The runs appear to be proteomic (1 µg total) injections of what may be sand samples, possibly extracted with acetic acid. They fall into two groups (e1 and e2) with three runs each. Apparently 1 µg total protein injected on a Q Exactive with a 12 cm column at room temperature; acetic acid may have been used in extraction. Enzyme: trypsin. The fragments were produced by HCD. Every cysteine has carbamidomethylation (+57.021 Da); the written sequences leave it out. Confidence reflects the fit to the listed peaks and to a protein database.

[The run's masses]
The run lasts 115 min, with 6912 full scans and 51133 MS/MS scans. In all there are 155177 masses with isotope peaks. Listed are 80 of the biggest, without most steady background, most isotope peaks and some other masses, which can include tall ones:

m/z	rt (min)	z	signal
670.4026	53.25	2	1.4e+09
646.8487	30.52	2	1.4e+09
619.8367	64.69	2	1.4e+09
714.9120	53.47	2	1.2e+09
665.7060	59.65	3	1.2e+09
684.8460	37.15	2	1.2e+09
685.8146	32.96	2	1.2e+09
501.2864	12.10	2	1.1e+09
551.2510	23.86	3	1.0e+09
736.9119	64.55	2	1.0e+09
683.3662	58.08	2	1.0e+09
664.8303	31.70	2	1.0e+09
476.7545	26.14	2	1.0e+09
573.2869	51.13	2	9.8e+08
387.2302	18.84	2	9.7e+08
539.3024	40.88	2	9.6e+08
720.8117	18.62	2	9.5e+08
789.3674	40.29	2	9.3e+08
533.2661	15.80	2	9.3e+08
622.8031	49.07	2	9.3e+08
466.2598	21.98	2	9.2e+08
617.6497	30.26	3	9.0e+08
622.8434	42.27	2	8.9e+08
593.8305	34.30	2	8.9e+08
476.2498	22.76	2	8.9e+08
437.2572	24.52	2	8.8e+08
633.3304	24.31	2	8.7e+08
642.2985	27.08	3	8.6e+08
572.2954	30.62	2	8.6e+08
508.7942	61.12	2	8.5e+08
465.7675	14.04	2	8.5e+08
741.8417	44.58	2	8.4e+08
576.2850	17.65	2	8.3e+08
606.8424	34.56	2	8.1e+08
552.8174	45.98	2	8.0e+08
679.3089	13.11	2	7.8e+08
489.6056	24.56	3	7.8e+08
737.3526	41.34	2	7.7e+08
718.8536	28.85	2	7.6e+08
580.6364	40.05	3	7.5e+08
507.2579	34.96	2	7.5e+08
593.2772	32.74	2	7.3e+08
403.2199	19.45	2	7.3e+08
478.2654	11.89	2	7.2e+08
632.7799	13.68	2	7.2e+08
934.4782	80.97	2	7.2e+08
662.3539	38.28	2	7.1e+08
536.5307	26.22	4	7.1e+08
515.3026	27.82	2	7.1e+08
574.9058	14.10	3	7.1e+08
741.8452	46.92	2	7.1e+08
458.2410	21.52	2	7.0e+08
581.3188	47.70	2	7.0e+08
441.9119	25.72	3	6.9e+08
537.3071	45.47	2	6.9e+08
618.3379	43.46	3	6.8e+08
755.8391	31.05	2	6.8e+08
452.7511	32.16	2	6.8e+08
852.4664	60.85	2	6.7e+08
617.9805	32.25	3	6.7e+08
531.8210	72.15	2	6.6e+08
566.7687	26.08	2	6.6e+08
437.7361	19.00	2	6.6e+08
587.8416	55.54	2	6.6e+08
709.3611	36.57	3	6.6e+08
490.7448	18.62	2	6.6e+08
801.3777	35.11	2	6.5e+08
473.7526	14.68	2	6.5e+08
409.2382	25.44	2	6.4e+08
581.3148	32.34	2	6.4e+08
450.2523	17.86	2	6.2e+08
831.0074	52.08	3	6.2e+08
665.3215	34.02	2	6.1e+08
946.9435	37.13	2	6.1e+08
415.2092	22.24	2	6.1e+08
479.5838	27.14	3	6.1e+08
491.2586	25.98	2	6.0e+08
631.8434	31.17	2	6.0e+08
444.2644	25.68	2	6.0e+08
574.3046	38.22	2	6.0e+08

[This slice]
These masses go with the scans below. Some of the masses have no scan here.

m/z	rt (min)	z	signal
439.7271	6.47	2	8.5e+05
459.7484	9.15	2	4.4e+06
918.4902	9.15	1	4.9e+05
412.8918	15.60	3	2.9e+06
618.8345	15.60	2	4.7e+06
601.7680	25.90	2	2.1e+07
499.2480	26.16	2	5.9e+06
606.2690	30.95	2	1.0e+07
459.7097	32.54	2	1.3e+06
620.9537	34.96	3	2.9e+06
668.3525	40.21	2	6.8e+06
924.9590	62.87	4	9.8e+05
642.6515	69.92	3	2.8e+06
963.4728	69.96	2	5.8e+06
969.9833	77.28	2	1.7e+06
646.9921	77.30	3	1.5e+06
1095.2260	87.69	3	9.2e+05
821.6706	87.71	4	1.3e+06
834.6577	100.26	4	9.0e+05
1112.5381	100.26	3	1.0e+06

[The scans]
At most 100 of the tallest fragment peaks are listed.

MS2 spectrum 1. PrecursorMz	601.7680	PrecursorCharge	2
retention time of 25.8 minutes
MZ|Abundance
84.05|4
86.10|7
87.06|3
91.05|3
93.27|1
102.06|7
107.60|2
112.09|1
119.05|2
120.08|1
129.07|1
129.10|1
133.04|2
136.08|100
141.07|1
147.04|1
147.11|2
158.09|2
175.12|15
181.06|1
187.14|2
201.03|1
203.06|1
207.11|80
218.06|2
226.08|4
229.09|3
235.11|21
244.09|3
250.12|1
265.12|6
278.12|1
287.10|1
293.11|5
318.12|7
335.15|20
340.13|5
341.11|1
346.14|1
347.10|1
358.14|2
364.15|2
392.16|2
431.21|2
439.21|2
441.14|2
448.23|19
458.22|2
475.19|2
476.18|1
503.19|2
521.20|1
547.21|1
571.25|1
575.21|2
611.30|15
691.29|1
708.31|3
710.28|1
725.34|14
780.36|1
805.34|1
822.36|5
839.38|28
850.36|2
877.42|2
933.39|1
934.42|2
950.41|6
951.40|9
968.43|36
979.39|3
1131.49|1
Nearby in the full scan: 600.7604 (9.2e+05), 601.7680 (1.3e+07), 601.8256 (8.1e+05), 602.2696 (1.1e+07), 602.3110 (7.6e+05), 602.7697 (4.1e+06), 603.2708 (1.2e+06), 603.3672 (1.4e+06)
Peaks accounted for: 84.05 = immonium E-H2O, 86.10 = immonium L/I, 87.06 = immonium N, 102.06 = immonium E, 112.09 = immonium R-NH3, 133.04 = immonium C(cam), 136.08 = immonium Y, 158.09 = y1-NH3, 175.12 = y1, 207.11 = a2, 226.08 = internal EN-H2O, 229.09 = internal NN, 235.11 = b2, 244.09 = internal EN, 250.12 = internal NY-CO, 265.12 = internal YE-CO, 278.12 = internal NY, 293.11 = internal YE, 318.12 = y2-NH3, 335.15 = y2, 340.13 = internal ENN-H2O, 346.14 = b3-H2O, 358.14 = internal ENN, 364.15 = b3, 392.16 = internal NNY, 431.21 = y3-NH3, 448.23 = y3, 521.20 = internal YENN, 575.21 = b5-NH3, 611.30 = y4, 708.31 = y5-NH3, 725.34 = y5, 822.36 = y6-NH3, 839.38 = y6, 950.41 = y7-H2O, 951.40 = y7-NH3, 968.43 = y7, 1131.49 = y8
Sequence: AYENNYLCR (confidence 50%); alternatively AYENNYICR (confidence 50%)

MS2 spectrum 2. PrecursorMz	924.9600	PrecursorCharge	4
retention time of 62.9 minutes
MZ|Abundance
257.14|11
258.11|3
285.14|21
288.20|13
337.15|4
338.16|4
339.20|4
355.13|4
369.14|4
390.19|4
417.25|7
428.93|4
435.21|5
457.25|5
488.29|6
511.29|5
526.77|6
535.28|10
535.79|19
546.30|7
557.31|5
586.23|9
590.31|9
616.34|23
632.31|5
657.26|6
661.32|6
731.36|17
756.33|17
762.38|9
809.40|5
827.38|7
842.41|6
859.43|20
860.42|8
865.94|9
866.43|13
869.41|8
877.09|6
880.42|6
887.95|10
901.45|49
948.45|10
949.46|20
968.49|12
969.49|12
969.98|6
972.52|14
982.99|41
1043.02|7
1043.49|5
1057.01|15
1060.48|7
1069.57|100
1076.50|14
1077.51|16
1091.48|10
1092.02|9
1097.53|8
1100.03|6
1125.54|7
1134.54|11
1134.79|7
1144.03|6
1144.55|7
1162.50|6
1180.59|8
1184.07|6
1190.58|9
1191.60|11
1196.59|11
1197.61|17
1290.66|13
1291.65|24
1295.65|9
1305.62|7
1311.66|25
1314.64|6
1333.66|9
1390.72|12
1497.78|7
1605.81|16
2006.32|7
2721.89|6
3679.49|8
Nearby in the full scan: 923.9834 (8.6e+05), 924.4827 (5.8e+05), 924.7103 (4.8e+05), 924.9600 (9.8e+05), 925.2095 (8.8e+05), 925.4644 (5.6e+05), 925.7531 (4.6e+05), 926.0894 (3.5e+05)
Peaks accounted for: 257.14 = a2, 285.14 = b2, 288.20 = y2, 338.16 = b3-H2O, 339.20 = internal QPL, 417.25 = y3, 435.21 = b8²⁺, 488.29 = y4, 526.77 = y9-NH3²⁺, 535.28 = y9²⁺, 535.79 = y9²⁺ 13C, 586.23 = b5, 590.31 = y10-H2O²⁺, 616.34 = y5, 657.26 = b6, 731.36 = y6, 756.33 = b7, 842.41 = y7-NH3, 859.43 = y7, 865.94 = b17²⁺, 866.43 = y15²⁺, 869.41 = b8, 901.45 = b18²⁺, 968.49 = b9, 969.49 = b9 13C, 972.52 = y8, 982.99 = b19²⁺, 1069.57 = y9, 1097.53 = b10, 1100.03 = b21²⁺, 1134.54 = b22-H2O²⁺, 1180.59 = y10-NH3, 1184.07 = b23-H2O²⁺, 1196.59 = b11, 1197.61 = y10, 1291.65 = y24-NH3²⁺, 1305.62 = b25-NH3²⁺, 1311.66 = y11, 1333.66 = b12, 1497.78 = y13
Sequence: HFADDAVLVEVHPSVGGAYFSSVNQPLQDQAEIR picked at isotope +1 (confidence 99%)

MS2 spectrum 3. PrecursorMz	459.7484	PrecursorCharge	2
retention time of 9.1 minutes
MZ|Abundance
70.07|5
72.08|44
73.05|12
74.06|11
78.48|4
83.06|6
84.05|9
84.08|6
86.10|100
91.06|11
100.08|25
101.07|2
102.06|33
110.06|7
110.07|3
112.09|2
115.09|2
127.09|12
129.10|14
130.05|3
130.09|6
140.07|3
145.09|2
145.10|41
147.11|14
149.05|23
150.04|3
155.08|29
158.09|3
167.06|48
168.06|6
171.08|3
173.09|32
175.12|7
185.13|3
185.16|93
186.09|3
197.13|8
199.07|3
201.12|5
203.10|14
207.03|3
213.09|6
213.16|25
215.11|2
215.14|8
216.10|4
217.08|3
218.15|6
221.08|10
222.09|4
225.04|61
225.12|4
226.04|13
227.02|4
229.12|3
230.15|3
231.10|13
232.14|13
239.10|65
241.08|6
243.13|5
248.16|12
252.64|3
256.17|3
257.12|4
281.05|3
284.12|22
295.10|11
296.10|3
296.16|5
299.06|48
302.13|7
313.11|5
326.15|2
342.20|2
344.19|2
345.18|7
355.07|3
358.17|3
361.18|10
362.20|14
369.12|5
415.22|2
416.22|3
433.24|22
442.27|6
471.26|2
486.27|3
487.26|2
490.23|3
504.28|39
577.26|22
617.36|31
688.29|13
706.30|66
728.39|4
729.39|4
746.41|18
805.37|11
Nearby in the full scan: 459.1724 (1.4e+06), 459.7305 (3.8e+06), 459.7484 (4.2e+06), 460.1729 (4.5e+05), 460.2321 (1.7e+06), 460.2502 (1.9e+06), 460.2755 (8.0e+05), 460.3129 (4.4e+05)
Peaks accounted for: 74.06 = immonium T, 84.05 = immonium E-H2O, 84.08 = immonium K-NH3, 86.10 = immonium L/I, 102.06 = immonium E, 129.10 = y1-H2O, 130.09 = y1-NH3, 145.10 = a2, 147.11 = y1, 155.08 = b2-H2O, 173.09 = b2, 230.15 = y2-H2O, 248.16 = y2, 252.64 = y5²⁺, 256.17 = internal LAA, 257.12 = internal AAN, 284.12 = b3-H2O, 302.13 = b3, 344.19 = y3-H2O, 345.18 = y3-NH3, 358.17 = internal AANT, 362.20 = y3, 415.22 = b4, 416.22 = y4-NH3, 433.24 = y4, 486.27 = y5-H2O, 487.26 = y5-NH3, 504.28 = y5, 617.36 = y6, 728.39 = y7-H2O, 746.41 = y7
Sequence: ATELAANTK (confidence 99%)

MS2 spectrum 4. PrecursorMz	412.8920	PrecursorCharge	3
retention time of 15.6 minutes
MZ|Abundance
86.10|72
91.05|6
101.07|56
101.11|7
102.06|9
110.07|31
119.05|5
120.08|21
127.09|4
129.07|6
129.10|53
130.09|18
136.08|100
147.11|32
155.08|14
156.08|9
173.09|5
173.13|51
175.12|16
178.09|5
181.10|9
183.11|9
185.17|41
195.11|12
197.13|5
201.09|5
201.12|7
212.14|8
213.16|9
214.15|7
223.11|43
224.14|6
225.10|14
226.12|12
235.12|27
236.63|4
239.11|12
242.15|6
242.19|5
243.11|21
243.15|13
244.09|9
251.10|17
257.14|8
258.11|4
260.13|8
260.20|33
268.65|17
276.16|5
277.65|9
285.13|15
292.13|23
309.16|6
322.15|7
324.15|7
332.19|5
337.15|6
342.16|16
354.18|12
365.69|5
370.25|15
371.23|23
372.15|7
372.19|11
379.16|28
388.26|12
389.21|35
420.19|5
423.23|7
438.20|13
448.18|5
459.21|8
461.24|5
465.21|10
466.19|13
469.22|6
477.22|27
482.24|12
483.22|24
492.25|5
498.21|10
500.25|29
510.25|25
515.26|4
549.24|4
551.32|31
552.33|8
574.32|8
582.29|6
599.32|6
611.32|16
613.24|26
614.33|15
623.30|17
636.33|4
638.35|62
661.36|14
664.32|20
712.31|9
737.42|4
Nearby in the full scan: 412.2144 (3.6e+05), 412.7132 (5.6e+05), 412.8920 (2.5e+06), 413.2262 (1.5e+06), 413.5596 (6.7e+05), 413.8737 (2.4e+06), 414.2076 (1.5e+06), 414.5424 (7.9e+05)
Peaks accounted for: 86.10 = immonium L/I, 101.07 = immonium Q, 101.11 = a1, 102.06 = immonium E, 129.10 = y1-H2O, 130.09 = y1-NH3, 136.08 = immonium Y, 147.11 = y1, 178.09 = b3-NH3²⁺, 226.12 = b2-NH3, 242.19 = y2-H2O, 243.15 = b2, 260.20 = y2, 354.18 = b3-H2O, 370.25 = y3-H2O, 371.23 = y3-NH3, 372.15 = internal NEQ, 372.19 = b3, 379.16 = internal SYQ, 388.26 = y3, 483.22 = b4-NH3, 492.25 = internal SYQL, 500.25 = b4, 551.32 = y4, 582.29 = b5-NH3, 599.32 = b5, 638.35 = y5, 737.42 = y6
Sequence: KNEQVSYQLK (confidence 99%)

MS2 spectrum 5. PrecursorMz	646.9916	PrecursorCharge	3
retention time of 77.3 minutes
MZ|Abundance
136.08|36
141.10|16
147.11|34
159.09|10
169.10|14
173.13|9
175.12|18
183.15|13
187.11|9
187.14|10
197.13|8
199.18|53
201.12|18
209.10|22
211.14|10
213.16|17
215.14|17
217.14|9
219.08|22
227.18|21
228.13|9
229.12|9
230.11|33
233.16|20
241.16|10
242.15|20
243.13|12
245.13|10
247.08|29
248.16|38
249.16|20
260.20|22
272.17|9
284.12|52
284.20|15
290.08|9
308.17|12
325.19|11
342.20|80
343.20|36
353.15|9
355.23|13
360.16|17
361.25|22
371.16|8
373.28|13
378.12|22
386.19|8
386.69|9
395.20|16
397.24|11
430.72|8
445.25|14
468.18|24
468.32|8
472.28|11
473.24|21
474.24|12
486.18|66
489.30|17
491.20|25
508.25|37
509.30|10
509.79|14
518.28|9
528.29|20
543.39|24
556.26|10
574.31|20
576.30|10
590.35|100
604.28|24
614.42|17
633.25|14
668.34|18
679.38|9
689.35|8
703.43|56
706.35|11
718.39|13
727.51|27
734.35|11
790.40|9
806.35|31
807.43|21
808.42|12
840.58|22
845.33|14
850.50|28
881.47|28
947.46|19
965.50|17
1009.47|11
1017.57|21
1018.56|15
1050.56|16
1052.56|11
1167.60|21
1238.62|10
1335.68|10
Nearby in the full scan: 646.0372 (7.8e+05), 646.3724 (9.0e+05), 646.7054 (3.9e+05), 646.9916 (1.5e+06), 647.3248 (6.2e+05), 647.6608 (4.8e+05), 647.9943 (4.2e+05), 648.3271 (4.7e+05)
Peaks accounted for: 147.11 = y1, 199.18 = a2, 227.18 = b2, 248.16 = y2, 284.12 = internal PAD, 325.19 = internal ITQ-H2O, 342.20 = b3, 343.20 = internal ITQ, 360.16 = internal IDM, 361.25 = y3, 371.16 = internal PADS, 445.25 = a4, 472.28 = y4-NH3, 473.24 = b4, 486.18 = internal PADSD, 489.30 = y4, 491.20 = internal IDMM, 590.35 = y5, 604.28 = b5, 633.25 = internal PADSDF, 668.34 = y12²⁺, 703.43 = y6, 850.50 = y7, 1052.56 = y9, 1167.60 = y10, 1238.62 = y11, 1335.68 = y12
Sequence: LIDMMPADSDFITQLTK (confidence 99%)
Probably mixed in: AHVEAPTTASMLLAGLLLK (3+), giving 209.10 = b2, 260.20 = y2, 308.17 = b3, 373.28 = y3, 508.25 = b5, 543.39 = y5, 614.42 = y6, 706.35 = b7, 727.51 = y7

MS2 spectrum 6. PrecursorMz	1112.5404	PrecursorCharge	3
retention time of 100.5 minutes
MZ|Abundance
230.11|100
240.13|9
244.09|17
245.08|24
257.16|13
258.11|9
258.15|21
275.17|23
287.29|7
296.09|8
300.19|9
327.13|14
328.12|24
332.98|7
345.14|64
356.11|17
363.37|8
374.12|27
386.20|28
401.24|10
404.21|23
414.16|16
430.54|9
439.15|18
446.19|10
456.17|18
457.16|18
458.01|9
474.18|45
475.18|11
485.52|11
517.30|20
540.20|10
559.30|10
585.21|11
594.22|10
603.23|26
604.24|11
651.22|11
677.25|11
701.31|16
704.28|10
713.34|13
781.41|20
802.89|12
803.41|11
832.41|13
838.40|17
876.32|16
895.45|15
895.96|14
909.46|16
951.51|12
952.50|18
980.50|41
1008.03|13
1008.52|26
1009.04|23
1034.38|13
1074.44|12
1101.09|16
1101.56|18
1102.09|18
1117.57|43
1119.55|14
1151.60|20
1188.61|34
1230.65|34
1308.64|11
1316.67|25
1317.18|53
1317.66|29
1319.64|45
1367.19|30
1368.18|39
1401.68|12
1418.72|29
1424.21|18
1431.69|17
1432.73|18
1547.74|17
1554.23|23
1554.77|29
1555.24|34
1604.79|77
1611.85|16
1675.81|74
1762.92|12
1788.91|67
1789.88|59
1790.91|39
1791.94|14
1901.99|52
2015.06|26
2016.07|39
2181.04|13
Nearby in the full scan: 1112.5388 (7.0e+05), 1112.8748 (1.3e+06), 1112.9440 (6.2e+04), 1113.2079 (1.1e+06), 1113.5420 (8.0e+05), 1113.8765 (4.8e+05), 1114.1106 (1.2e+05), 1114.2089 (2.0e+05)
Peaks accounted for: 230.11 = b2, 244.09 = internal QD, 245.08 = internal DE, 257.16 = y2-H2O, 258.11 = internal EQ, 258.15 = y2-NH3, 275.17 = y2, 300.19 = internal SVI, 327.13 = b3-H2O, 328.12 = b3-NH3, 345.14 = b3, 356.11 = internal DEE-H2O, 374.12 = internal DEE, 386.20 = y3-H2O, 401.24 = internal TSVI, 404.21 = y3, 446.19 = a4, 456.17 = b4-H2O, 457.16 = b4-NH3, 474.18 = b4, 517.30 = y4, 585.21 = b5-H2O, 603.23 = b5, 704.28 = b6, 781.41 = y6, 802.89 = y14²⁺, 838.40 = y15²⁺, 876.32 = b8, 909.46 = y7, 951.51 = y17²⁺, 980.50 = y8, 1008.03 = y18²⁺, 1008.52 = y18²⁺ 13C, 1034.38 = b10, 1101.09 = y20²⁺, 1117.57 = y9, 1151.60 = y21²⁺, 1188.61 = y10, 1230.65 = y23²⁺, 1316.67 = y25²⁺, 1317.18 = y25²⁺ 13C, 1319.64 = y11, 1367.19 = y26²⁺, 1401.68 = y12-NH3, 1418.72 = y12, 1604.79 = y14, 1675.81 = y15, 1788.91 = y16, 1901.99 = y17, 2015.06 = y18, 2016.07 = y18 13C
Sequence: TQDEETGDGTTSVIILAGEVMAHAQTYLEQK (confidence 99%)

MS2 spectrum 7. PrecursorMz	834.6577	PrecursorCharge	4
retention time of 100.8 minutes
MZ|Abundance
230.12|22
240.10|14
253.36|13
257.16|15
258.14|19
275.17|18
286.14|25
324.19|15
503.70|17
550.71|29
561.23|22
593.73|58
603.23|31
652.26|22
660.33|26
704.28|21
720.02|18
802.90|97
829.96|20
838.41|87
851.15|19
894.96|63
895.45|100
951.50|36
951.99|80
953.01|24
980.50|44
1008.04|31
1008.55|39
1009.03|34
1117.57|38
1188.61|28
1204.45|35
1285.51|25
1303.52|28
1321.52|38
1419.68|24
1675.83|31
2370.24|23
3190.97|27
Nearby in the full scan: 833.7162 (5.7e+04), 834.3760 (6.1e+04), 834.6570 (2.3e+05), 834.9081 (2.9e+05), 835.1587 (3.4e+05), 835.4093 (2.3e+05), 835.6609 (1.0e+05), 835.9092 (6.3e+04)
Same neutral mass as scan 6, in a different charge state and at about the same time. The peaks in common include scan 6's y8, y9, y10, y14²⁺, y15, y15²⁺, y17²⁺ and y18²⁺.
Peaks accounted for: 230.12 = b2, 257.16 = y2-H2O, 258.14 = y2-NH3, 275.17 = y2, 286.14 = internal GEV, 603.23 = b5, 660.33 = y11²⁺, 704.28 = b6, 802.90 = y14²⁺, 838.41 = y15²⁺, 894.96 = y16²⁺, 951.50 = y17²⁺, 980.50 = y8, 1008.04 = y18²⁺, 1117.57 = y9, 1188.61 = y10, 1204.45 = b12-H2O, 1303.52 = b13-H2O, 1321.52 = b13, 1675.83 = y15
Sequence: TQDEETGDGTTSVIILAGEVMAHAQTYLEQK (confidence 90%)

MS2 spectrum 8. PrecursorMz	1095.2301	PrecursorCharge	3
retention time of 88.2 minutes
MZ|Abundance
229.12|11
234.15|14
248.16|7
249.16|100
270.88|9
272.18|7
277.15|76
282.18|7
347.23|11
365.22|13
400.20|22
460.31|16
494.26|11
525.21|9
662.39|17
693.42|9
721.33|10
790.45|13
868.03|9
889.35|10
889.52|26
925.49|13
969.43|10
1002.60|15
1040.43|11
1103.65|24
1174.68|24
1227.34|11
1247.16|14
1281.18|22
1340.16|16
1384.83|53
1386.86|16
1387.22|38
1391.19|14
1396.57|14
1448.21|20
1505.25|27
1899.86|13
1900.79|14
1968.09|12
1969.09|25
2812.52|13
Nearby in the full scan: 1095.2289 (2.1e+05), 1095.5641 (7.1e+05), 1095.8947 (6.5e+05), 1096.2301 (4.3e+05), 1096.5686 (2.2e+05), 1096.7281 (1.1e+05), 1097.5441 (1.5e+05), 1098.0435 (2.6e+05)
Peaks accounted for: 229.12 = internal ID, 234.15 = y2, 249.16 = a2, 277.15 = b2, 282.18 = internal PLA, 347.23 = y3, 460.31 = y4, 662.39 = y6, 790.45 = y7, 889.52 = y8, 1002.60 = y9, 1103.65 = y10, 1174.68 = y11, 1384.83 = y13, 1899.86 = b18, 1968.09 = y19, 1969.09 = y19 13C
Sequence: LYIDTDAGSDQHPGTEAQPLATLVQAMLISK (confidence 90%)

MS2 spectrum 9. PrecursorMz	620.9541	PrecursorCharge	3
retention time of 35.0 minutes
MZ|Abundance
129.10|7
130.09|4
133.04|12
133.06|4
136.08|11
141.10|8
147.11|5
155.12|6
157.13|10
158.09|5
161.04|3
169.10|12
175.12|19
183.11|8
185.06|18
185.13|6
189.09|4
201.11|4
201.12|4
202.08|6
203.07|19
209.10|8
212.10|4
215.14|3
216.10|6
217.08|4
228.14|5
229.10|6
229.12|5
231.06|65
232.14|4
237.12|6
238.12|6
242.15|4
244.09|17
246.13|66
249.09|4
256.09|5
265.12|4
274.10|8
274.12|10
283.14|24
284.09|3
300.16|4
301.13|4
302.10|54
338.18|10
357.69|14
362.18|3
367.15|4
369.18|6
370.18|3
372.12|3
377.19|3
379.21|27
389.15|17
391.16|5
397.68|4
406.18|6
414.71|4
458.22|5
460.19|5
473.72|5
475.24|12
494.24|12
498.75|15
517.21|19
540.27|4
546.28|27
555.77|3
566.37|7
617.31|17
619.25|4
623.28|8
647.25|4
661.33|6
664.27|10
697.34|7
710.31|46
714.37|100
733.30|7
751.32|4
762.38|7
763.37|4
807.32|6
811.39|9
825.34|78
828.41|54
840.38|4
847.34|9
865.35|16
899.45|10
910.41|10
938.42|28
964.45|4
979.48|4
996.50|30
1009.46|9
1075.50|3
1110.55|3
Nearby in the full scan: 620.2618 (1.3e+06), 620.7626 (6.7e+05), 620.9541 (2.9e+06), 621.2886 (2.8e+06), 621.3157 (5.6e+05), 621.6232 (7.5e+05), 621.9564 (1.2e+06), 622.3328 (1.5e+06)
Peaks accounted for: 133.04 = a1, 136.08 = immonium Y, 141.10 = internal PA-CO, 158.09 = y1-NH3, 169.10 = internal PA, 175.12 = y1, 201.12 = internal LD-CO, 202.08 = internal SN, 209.10 = internal AH, 212.10 = internal NP, 216.10 = internal DQ-CO, 229.12 = internal LD, 238.12 = y3²⁺, 244.09 = internal DQ, 246.13 = a2, 274.12 = b2, 283.14 = internal NPA, 301.13 = internal HY, 338.18 = y2, 357.69 = y6²⁺, 377.19 = internal PAAH, 389.15 = b3, 391.16 = internal DQF, 414.71 = y7²⁺, 458.22 = y3-NH3, 475.24 = y3, 498.75 = y9²⁺, 517.21 = b4, 546.28 = y4, 555.77 = y10²⁺, 617.31 = y5, 647.25 = b5-NH3, 664.27 = b5, 697.34 = y6-NH3, 714.37 = y6, 733.30 = b6-H2O, 751.32 = b6, 811.39 = y7-NH3, 828.41 = y7, 847.34 = b7-H2O, 865.35 = b7, 899.45 = y8, 979.48 = y9-NH3, 996.50 = y9, 1110.55 = y10
Sequence: CLDQFSNPANPAAHYR (confidence 99%)

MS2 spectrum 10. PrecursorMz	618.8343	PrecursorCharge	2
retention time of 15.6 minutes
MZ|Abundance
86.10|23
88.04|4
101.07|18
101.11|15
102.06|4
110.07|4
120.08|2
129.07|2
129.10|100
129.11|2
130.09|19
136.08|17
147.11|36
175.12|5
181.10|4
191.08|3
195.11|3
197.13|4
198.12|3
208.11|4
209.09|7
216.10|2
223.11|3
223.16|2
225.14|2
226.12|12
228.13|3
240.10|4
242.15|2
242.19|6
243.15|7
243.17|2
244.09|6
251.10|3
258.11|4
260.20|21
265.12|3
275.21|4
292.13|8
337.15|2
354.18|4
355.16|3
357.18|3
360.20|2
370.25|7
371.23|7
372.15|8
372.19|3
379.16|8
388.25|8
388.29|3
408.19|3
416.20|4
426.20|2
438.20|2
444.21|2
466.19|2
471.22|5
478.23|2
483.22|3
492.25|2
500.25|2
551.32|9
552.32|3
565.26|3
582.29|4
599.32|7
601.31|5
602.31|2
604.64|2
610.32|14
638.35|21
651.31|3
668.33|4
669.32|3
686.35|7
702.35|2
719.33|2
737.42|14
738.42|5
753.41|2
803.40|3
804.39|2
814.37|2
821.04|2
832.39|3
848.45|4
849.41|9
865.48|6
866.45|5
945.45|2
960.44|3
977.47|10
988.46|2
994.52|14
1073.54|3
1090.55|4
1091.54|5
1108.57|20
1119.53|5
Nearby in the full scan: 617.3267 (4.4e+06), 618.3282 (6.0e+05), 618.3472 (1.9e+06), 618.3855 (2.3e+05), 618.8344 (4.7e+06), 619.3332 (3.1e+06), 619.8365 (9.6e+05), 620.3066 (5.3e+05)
The same neutral mass as scan 4, in a different charge state and at about the same time. Recurring here: that scan's b3, b4, b5, y1, y2, y4, y5 and y6.
Peaks accounted for: 86.10 = immonium L/I, 101.07 = immonium Q, 101.11 = a1, 102.06 = immonium E, 129.10 = y1-H2O, 130.09 = y1-NH3, 136.08 = immonium Y, 147.11 = y1, 216.10 = internal NE-CO, 223.11 = internal SY-CO, 225.14 = b2-H2O, 226.12 = b2-NH3, 228.13 = internal QV, 240.10 = internal EQ-H2O, 242.15 = internal QL, 242.19 = y2-H2O, 243.15 = b2, 243.17 = y2-NH3, 244.09 = internal NE, 251.10 = internal SY, 258.11 = internal EQ, 260.20 = y2, 292.13 = internal YQ, 354.18 = b3-H2O, 355.16 = b3-NH3, 357.18 = internal EQV, 370.25 = y3-H2O, 371.23 = y3-NH3, 372.15 = internal NEQ, 372.19 = b3, 379.16 = internal SYQ, 416.20 = b7-H2O²⁺, 444.21 = internal EQVS, 471.22 = internal NEQV, 478.23 = internal QVSY, 483.22 = b4-NH3, 492.25 = internal SYQL, 500.25 = b4, 551.32 = y4, 582.29 = b5-NH3, 599.32 = b5, 610.32 = precursor-NH3²⁺, 638.35 = y5, 668.33 = b6-H2O, 669.32 = b6-NH3, 686.35 = b6, 737.42 = y6, 832.39 = b7-NH3, 848.45 = y7-NH3, 849.41 = b7, 865.48 = y7, 960.44 = b8-NH3, 977.47 = b8, 994.52 = y8, 1073.54 = b9-NH3, 1090.55 = b9, 1091.54 = y9-NH3, 1108.57 = y9
Sequence: KNEQVSYQLK (confidence 99%)

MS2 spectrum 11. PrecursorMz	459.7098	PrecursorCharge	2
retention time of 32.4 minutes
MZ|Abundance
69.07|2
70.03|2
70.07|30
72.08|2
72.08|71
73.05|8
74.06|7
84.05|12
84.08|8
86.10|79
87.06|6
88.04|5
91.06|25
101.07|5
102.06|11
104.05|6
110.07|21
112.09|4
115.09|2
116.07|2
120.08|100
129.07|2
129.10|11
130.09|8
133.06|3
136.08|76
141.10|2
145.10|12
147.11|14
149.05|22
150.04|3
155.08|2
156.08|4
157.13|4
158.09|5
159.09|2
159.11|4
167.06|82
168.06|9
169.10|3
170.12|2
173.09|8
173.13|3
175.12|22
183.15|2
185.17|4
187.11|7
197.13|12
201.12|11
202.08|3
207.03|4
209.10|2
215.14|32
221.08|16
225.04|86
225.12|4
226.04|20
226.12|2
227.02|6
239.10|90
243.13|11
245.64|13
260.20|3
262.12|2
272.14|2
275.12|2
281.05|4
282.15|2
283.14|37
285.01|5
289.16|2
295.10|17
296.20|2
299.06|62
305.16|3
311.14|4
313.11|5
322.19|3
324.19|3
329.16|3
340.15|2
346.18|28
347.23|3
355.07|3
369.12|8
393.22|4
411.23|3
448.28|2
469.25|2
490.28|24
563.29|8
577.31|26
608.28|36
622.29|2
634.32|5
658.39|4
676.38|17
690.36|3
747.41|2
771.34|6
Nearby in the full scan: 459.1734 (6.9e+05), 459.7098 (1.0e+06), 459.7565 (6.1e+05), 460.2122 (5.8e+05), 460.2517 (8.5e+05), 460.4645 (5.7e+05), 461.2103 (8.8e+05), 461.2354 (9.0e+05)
Peaks accounted for: 87.06 = immonium N, 88.04 = immonium D, 112.09 = immonium R-NH3, 120.08 = immonium F, 136.08 = immonium Y, 158.09 = y1-NH3, 175.12 = y1, 272.14 = y2-NH3, 283.14 = a2, 289.16 = y2, 311.14 = b2, 329.16 = y3-NH3, 346.18 = y3, 608.28 = y5, 771.34 = y6
Sequence: FYFDGNR (confidence 95%)

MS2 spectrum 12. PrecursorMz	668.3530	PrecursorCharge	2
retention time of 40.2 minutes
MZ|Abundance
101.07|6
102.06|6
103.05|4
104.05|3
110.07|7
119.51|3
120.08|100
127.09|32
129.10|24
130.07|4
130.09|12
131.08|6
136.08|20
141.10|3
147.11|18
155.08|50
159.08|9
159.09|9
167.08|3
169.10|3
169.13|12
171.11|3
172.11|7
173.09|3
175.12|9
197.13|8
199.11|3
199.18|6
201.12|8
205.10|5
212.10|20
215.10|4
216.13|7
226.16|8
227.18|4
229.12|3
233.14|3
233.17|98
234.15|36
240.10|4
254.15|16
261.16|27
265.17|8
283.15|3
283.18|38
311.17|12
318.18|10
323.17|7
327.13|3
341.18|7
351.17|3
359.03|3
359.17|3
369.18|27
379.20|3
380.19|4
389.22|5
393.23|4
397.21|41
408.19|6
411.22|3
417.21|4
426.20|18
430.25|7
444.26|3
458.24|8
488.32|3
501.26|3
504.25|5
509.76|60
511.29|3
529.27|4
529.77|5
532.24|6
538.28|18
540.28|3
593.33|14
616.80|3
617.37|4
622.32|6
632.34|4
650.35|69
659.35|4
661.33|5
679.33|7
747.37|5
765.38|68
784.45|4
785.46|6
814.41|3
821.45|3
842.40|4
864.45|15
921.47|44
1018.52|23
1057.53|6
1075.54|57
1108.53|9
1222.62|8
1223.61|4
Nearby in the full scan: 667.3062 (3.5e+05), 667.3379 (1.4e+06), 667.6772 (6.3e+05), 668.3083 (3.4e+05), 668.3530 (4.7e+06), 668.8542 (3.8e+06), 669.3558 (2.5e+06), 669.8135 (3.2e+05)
Peaks accounted for: 120.08 = immonium F, 127.09 = internal GP-CO, 129.10 = y1-H2O, 130.09 = y1-NH3, 136.08 = immonium Y, 147.11 = y1, 155.08 = internal GP, 169.13 = internal PV-CO, 197.13 = internal PV, 205.10 = internal FG, 212.10 = internal GPG, 215.10 = internal VD, 216.13 = y2-H2O, 233.17 = a2, 234.15 = y2, 254.15 = internal PGV, 261.16 = b2, 311.17 = internal GPGV, 318.18 = b3, 359.17 = internal FGPG, 369.18 = internal PGVD, 379.20 = y3-H2O, 397.21 = y3, 417.21 = internal GPVY, 426.20 = internal PGVDG, 509.76 = y10²⁺, 529.27 = y11-H2O²⁺, 538.28 = y11²⁺, 593.33 = y5, 632.34 = y6-H2O, 650.35 = y6, 659.35 = precursor-H2O²⁺, 747.37 = y7-H2O, 765.38 = y7, 864.45 = y8, 921.47 = y9, 1018.52 = y10, 1057.53 = y11-H2O, 1075.54 = y11, 1222.62 = y12
Sequence: IFGPGVDGPVYSK (confidence 99%)

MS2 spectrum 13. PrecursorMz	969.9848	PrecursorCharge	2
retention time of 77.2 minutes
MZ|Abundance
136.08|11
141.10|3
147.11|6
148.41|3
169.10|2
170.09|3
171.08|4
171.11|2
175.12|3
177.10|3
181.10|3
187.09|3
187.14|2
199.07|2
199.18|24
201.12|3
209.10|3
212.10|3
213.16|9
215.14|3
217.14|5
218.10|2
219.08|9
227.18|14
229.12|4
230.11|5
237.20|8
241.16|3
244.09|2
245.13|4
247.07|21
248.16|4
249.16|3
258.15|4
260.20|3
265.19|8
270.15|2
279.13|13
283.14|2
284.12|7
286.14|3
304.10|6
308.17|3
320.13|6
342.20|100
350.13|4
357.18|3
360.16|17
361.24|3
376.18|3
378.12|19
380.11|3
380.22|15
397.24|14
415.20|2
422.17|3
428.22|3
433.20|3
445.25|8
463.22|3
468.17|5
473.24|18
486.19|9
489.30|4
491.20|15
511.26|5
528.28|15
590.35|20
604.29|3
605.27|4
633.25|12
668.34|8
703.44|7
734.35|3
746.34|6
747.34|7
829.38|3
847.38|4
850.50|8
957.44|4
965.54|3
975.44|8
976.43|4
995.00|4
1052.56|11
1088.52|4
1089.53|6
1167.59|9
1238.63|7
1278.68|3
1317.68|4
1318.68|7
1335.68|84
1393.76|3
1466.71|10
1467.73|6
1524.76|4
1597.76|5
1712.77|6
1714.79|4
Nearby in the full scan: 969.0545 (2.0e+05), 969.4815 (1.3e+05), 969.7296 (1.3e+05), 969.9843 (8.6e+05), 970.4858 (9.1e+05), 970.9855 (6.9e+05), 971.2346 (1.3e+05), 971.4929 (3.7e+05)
Same neutral mass as scan 5, in a different charge state and at about the same time. Shared peaks include that scan's y5, y6, y7, y9, y10, y11, y12 and y12²⁺.
Peaks accounted for: 141.10 = internal PA-CO, 147.11 = y1, 169.10 = internal PA, 187.14 = internal IT-CO, 199.18 = a2, 201.12 = internal ID-CO, 212.10 = internal TQ-H2O, 215.14 = internal IT, 219.08 = internal DM-CO, 227.18 = b2, 229.12 = internal ID, 230.11 = internal TQ, 247.07 = internal DM, 248.16 = y2, 284.12 = internal PAD, 342.20 = b3, 350.13 = internal SDF, 360.16 = internal IDM, 361.24 = y3, 378.12 = internal DMM, 445.25 = a4, 463.22 = internal SDFI, 473.24 = b4, 486.19 = internal PADSD, 489.30 = y4, 491.20 = internal IDMM, 590.35 = y5, 604.29 = b5, 633.25 = internal PADSDF, 668.34 = y12²⁺, 703.44 = y6, 850.50 = y7, 965.54 = y8, 1052.56 = y9, 1167.59 = y10, 1238.63 = y11, 1317.68 = y12-H2O, 1335.68 = y12, 1466.71 = y13, 1597.76 = y14, 1712.77 = y15
Sequence: LIDMMPADSDFITQLTK (confidence 99%)

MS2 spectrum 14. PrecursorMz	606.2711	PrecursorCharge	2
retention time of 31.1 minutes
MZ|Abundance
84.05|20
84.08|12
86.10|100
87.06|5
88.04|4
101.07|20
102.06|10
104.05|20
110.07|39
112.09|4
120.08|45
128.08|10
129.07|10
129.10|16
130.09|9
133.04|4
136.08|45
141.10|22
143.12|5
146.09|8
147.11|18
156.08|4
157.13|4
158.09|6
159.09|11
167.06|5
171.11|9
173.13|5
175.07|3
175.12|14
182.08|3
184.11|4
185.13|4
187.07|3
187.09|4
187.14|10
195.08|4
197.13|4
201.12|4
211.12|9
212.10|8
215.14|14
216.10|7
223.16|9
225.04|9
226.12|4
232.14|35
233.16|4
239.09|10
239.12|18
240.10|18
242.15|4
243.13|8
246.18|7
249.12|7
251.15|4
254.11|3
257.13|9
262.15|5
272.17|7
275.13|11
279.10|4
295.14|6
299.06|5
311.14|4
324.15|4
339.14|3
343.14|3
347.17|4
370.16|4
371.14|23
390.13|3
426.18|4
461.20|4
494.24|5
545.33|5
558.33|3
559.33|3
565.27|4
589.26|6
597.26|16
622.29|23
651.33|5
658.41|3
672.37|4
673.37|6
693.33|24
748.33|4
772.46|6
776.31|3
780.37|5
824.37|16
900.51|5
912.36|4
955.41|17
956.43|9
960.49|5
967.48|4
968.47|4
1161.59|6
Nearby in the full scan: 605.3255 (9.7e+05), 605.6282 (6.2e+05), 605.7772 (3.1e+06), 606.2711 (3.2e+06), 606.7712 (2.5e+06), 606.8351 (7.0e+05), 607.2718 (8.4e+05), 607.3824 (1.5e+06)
Peaks accounted for: 84.05 = immonium Q-NH3, 101.07 = a1, 104.05 = immonium M, 112.09 = immonium R-NH3, 120.08 = immonium F, 158.09 = y1-NH3, 175.12 = y1, 232.14 = y2, 239.12 = b2-H2O, 240.10 = b2-NH3, 257.13 = b2, 347.17 = y3, 370.16 = b3-H2O, 371.14 = b3-NH3, 494.24 = y4, 565.27 = y5, 597.26 = precursor-H2O²⁺, 622.29 = y6, 693.33 = y7, 824.37 = y8, 955.41 = y9
Sequence: QQMMAGAFN(deam)GR (confidence 99%)

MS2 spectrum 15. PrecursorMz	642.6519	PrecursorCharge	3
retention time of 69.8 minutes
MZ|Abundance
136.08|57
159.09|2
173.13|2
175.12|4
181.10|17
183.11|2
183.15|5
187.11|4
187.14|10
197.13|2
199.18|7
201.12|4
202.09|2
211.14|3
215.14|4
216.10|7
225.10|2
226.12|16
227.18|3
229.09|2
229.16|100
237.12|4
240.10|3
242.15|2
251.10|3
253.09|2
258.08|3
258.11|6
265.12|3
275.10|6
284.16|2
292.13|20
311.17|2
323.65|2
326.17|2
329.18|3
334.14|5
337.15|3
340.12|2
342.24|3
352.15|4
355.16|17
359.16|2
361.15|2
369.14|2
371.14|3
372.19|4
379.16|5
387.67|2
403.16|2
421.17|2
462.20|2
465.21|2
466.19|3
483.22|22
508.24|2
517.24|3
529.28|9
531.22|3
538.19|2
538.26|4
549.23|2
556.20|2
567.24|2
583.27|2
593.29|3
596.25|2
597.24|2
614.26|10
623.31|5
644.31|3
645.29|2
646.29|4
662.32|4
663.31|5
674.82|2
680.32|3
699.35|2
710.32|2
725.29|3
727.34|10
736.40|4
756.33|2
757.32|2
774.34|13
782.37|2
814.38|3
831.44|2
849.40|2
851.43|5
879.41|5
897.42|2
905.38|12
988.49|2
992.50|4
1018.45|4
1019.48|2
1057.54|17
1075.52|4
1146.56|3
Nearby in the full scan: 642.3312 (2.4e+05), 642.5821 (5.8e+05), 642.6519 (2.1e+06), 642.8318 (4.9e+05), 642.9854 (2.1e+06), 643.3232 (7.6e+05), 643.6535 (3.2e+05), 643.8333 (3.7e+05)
Peaks accounted for: 136.08 = immonium Y, 211.14 = y2-H2O, 229.16 = y2, 275.10 = b2-NH3, 292.13 = b2, 311.17 = internal SQL-H2O, 329.18 = internal SQL, 334.14 = internal STY-H2O, 337.15 = internal PQE-H2O, 342.24 = y3, 352.15 = internal STY, 355.16 = internal PQE, 361.15 = internal YSQ-H2O, 379.16 = internal YSQ, 483.22 = internal QPQE, 517.24 = b4, 614.26 = internal PQEQM, 646.29 = b5, 727.34 = internal PQEQML, 756.33 = b6-H2O, 757.32 = b6-NH3, 774.34 = b6, 905.38 = b7
Sequence: YQPQEQMLSTYSQLPL (confidence 99%)

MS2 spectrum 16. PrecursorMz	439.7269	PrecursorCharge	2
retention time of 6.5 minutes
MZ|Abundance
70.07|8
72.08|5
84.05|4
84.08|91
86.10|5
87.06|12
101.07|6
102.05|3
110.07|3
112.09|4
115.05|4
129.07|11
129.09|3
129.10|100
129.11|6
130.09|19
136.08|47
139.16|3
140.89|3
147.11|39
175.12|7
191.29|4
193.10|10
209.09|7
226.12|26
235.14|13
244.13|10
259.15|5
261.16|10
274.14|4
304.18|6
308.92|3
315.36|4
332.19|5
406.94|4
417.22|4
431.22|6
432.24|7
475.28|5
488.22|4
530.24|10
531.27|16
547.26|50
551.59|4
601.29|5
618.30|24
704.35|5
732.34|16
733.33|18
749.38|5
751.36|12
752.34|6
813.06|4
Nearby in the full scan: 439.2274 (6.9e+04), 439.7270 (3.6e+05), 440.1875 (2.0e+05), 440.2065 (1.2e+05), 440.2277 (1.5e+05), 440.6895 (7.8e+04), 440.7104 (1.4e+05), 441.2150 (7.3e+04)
Peaks accounted for: 84.05 = immonium Q-NH3, 84.08 = immonium K-NH3, 87.06 = immonium N, 101.07 = immonium Q, 112.09 = immonium R-NH3, 129.10 = y1-H2O, 129.11 = a1, 130.09 = y1-NH3, 147.11 = y1, 244.13 = y2-NH3, 261.16 = y2, 274.14 = b4²⁺, 304.18 = b2, 332.19 = y3, 431.22 = precursor-NH3²⁺, 432.24 = b3, 530.24 = b4-NH3, 547.26 = b4, 618.30 = b5, 704.35 = a6, 732.34 = b6
Sequence: RFQDANK (confidence 99%)

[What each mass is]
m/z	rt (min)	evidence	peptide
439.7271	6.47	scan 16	RFQDANK
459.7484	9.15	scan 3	ATELAANTK
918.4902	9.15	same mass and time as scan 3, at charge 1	ATELAANTK
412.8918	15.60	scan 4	KNEQVSYQLK
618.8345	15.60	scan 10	KNEQVSYQLK
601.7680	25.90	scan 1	AYENNYLCR (I or L uncertain)
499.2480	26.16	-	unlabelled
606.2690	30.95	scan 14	QQMMAGAFN(deam)GR
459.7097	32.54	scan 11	FYFDGNR
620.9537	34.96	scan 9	CLDQFSNPANPAAHYR
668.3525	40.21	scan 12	IFGPGVDGPVYSK
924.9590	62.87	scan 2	HFADDAVLVEVHPSVGGAYFSSVNQPLQDQAEIR picked at isotope +1
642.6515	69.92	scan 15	YQPQEQMLSTYSQLPL
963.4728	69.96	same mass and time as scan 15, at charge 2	YQPQEQMLSTYSQLPL
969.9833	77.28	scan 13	LIDMMPADSDFITQLTK
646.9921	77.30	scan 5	LIDMMPADSDFITQLTK
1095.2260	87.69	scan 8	LYIDTDAGSDQHPGTEAQPLATLVQAMLISK
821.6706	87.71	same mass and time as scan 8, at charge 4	LYIDTDAGSDQHPGTEAQPLATLVQAMLISK
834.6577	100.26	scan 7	TQDEETGDGTTSVIILAGEVMAHAQTYLEQK
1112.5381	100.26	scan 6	TQDEETGDGTTSVIILAGEVMAHAQTYLEQK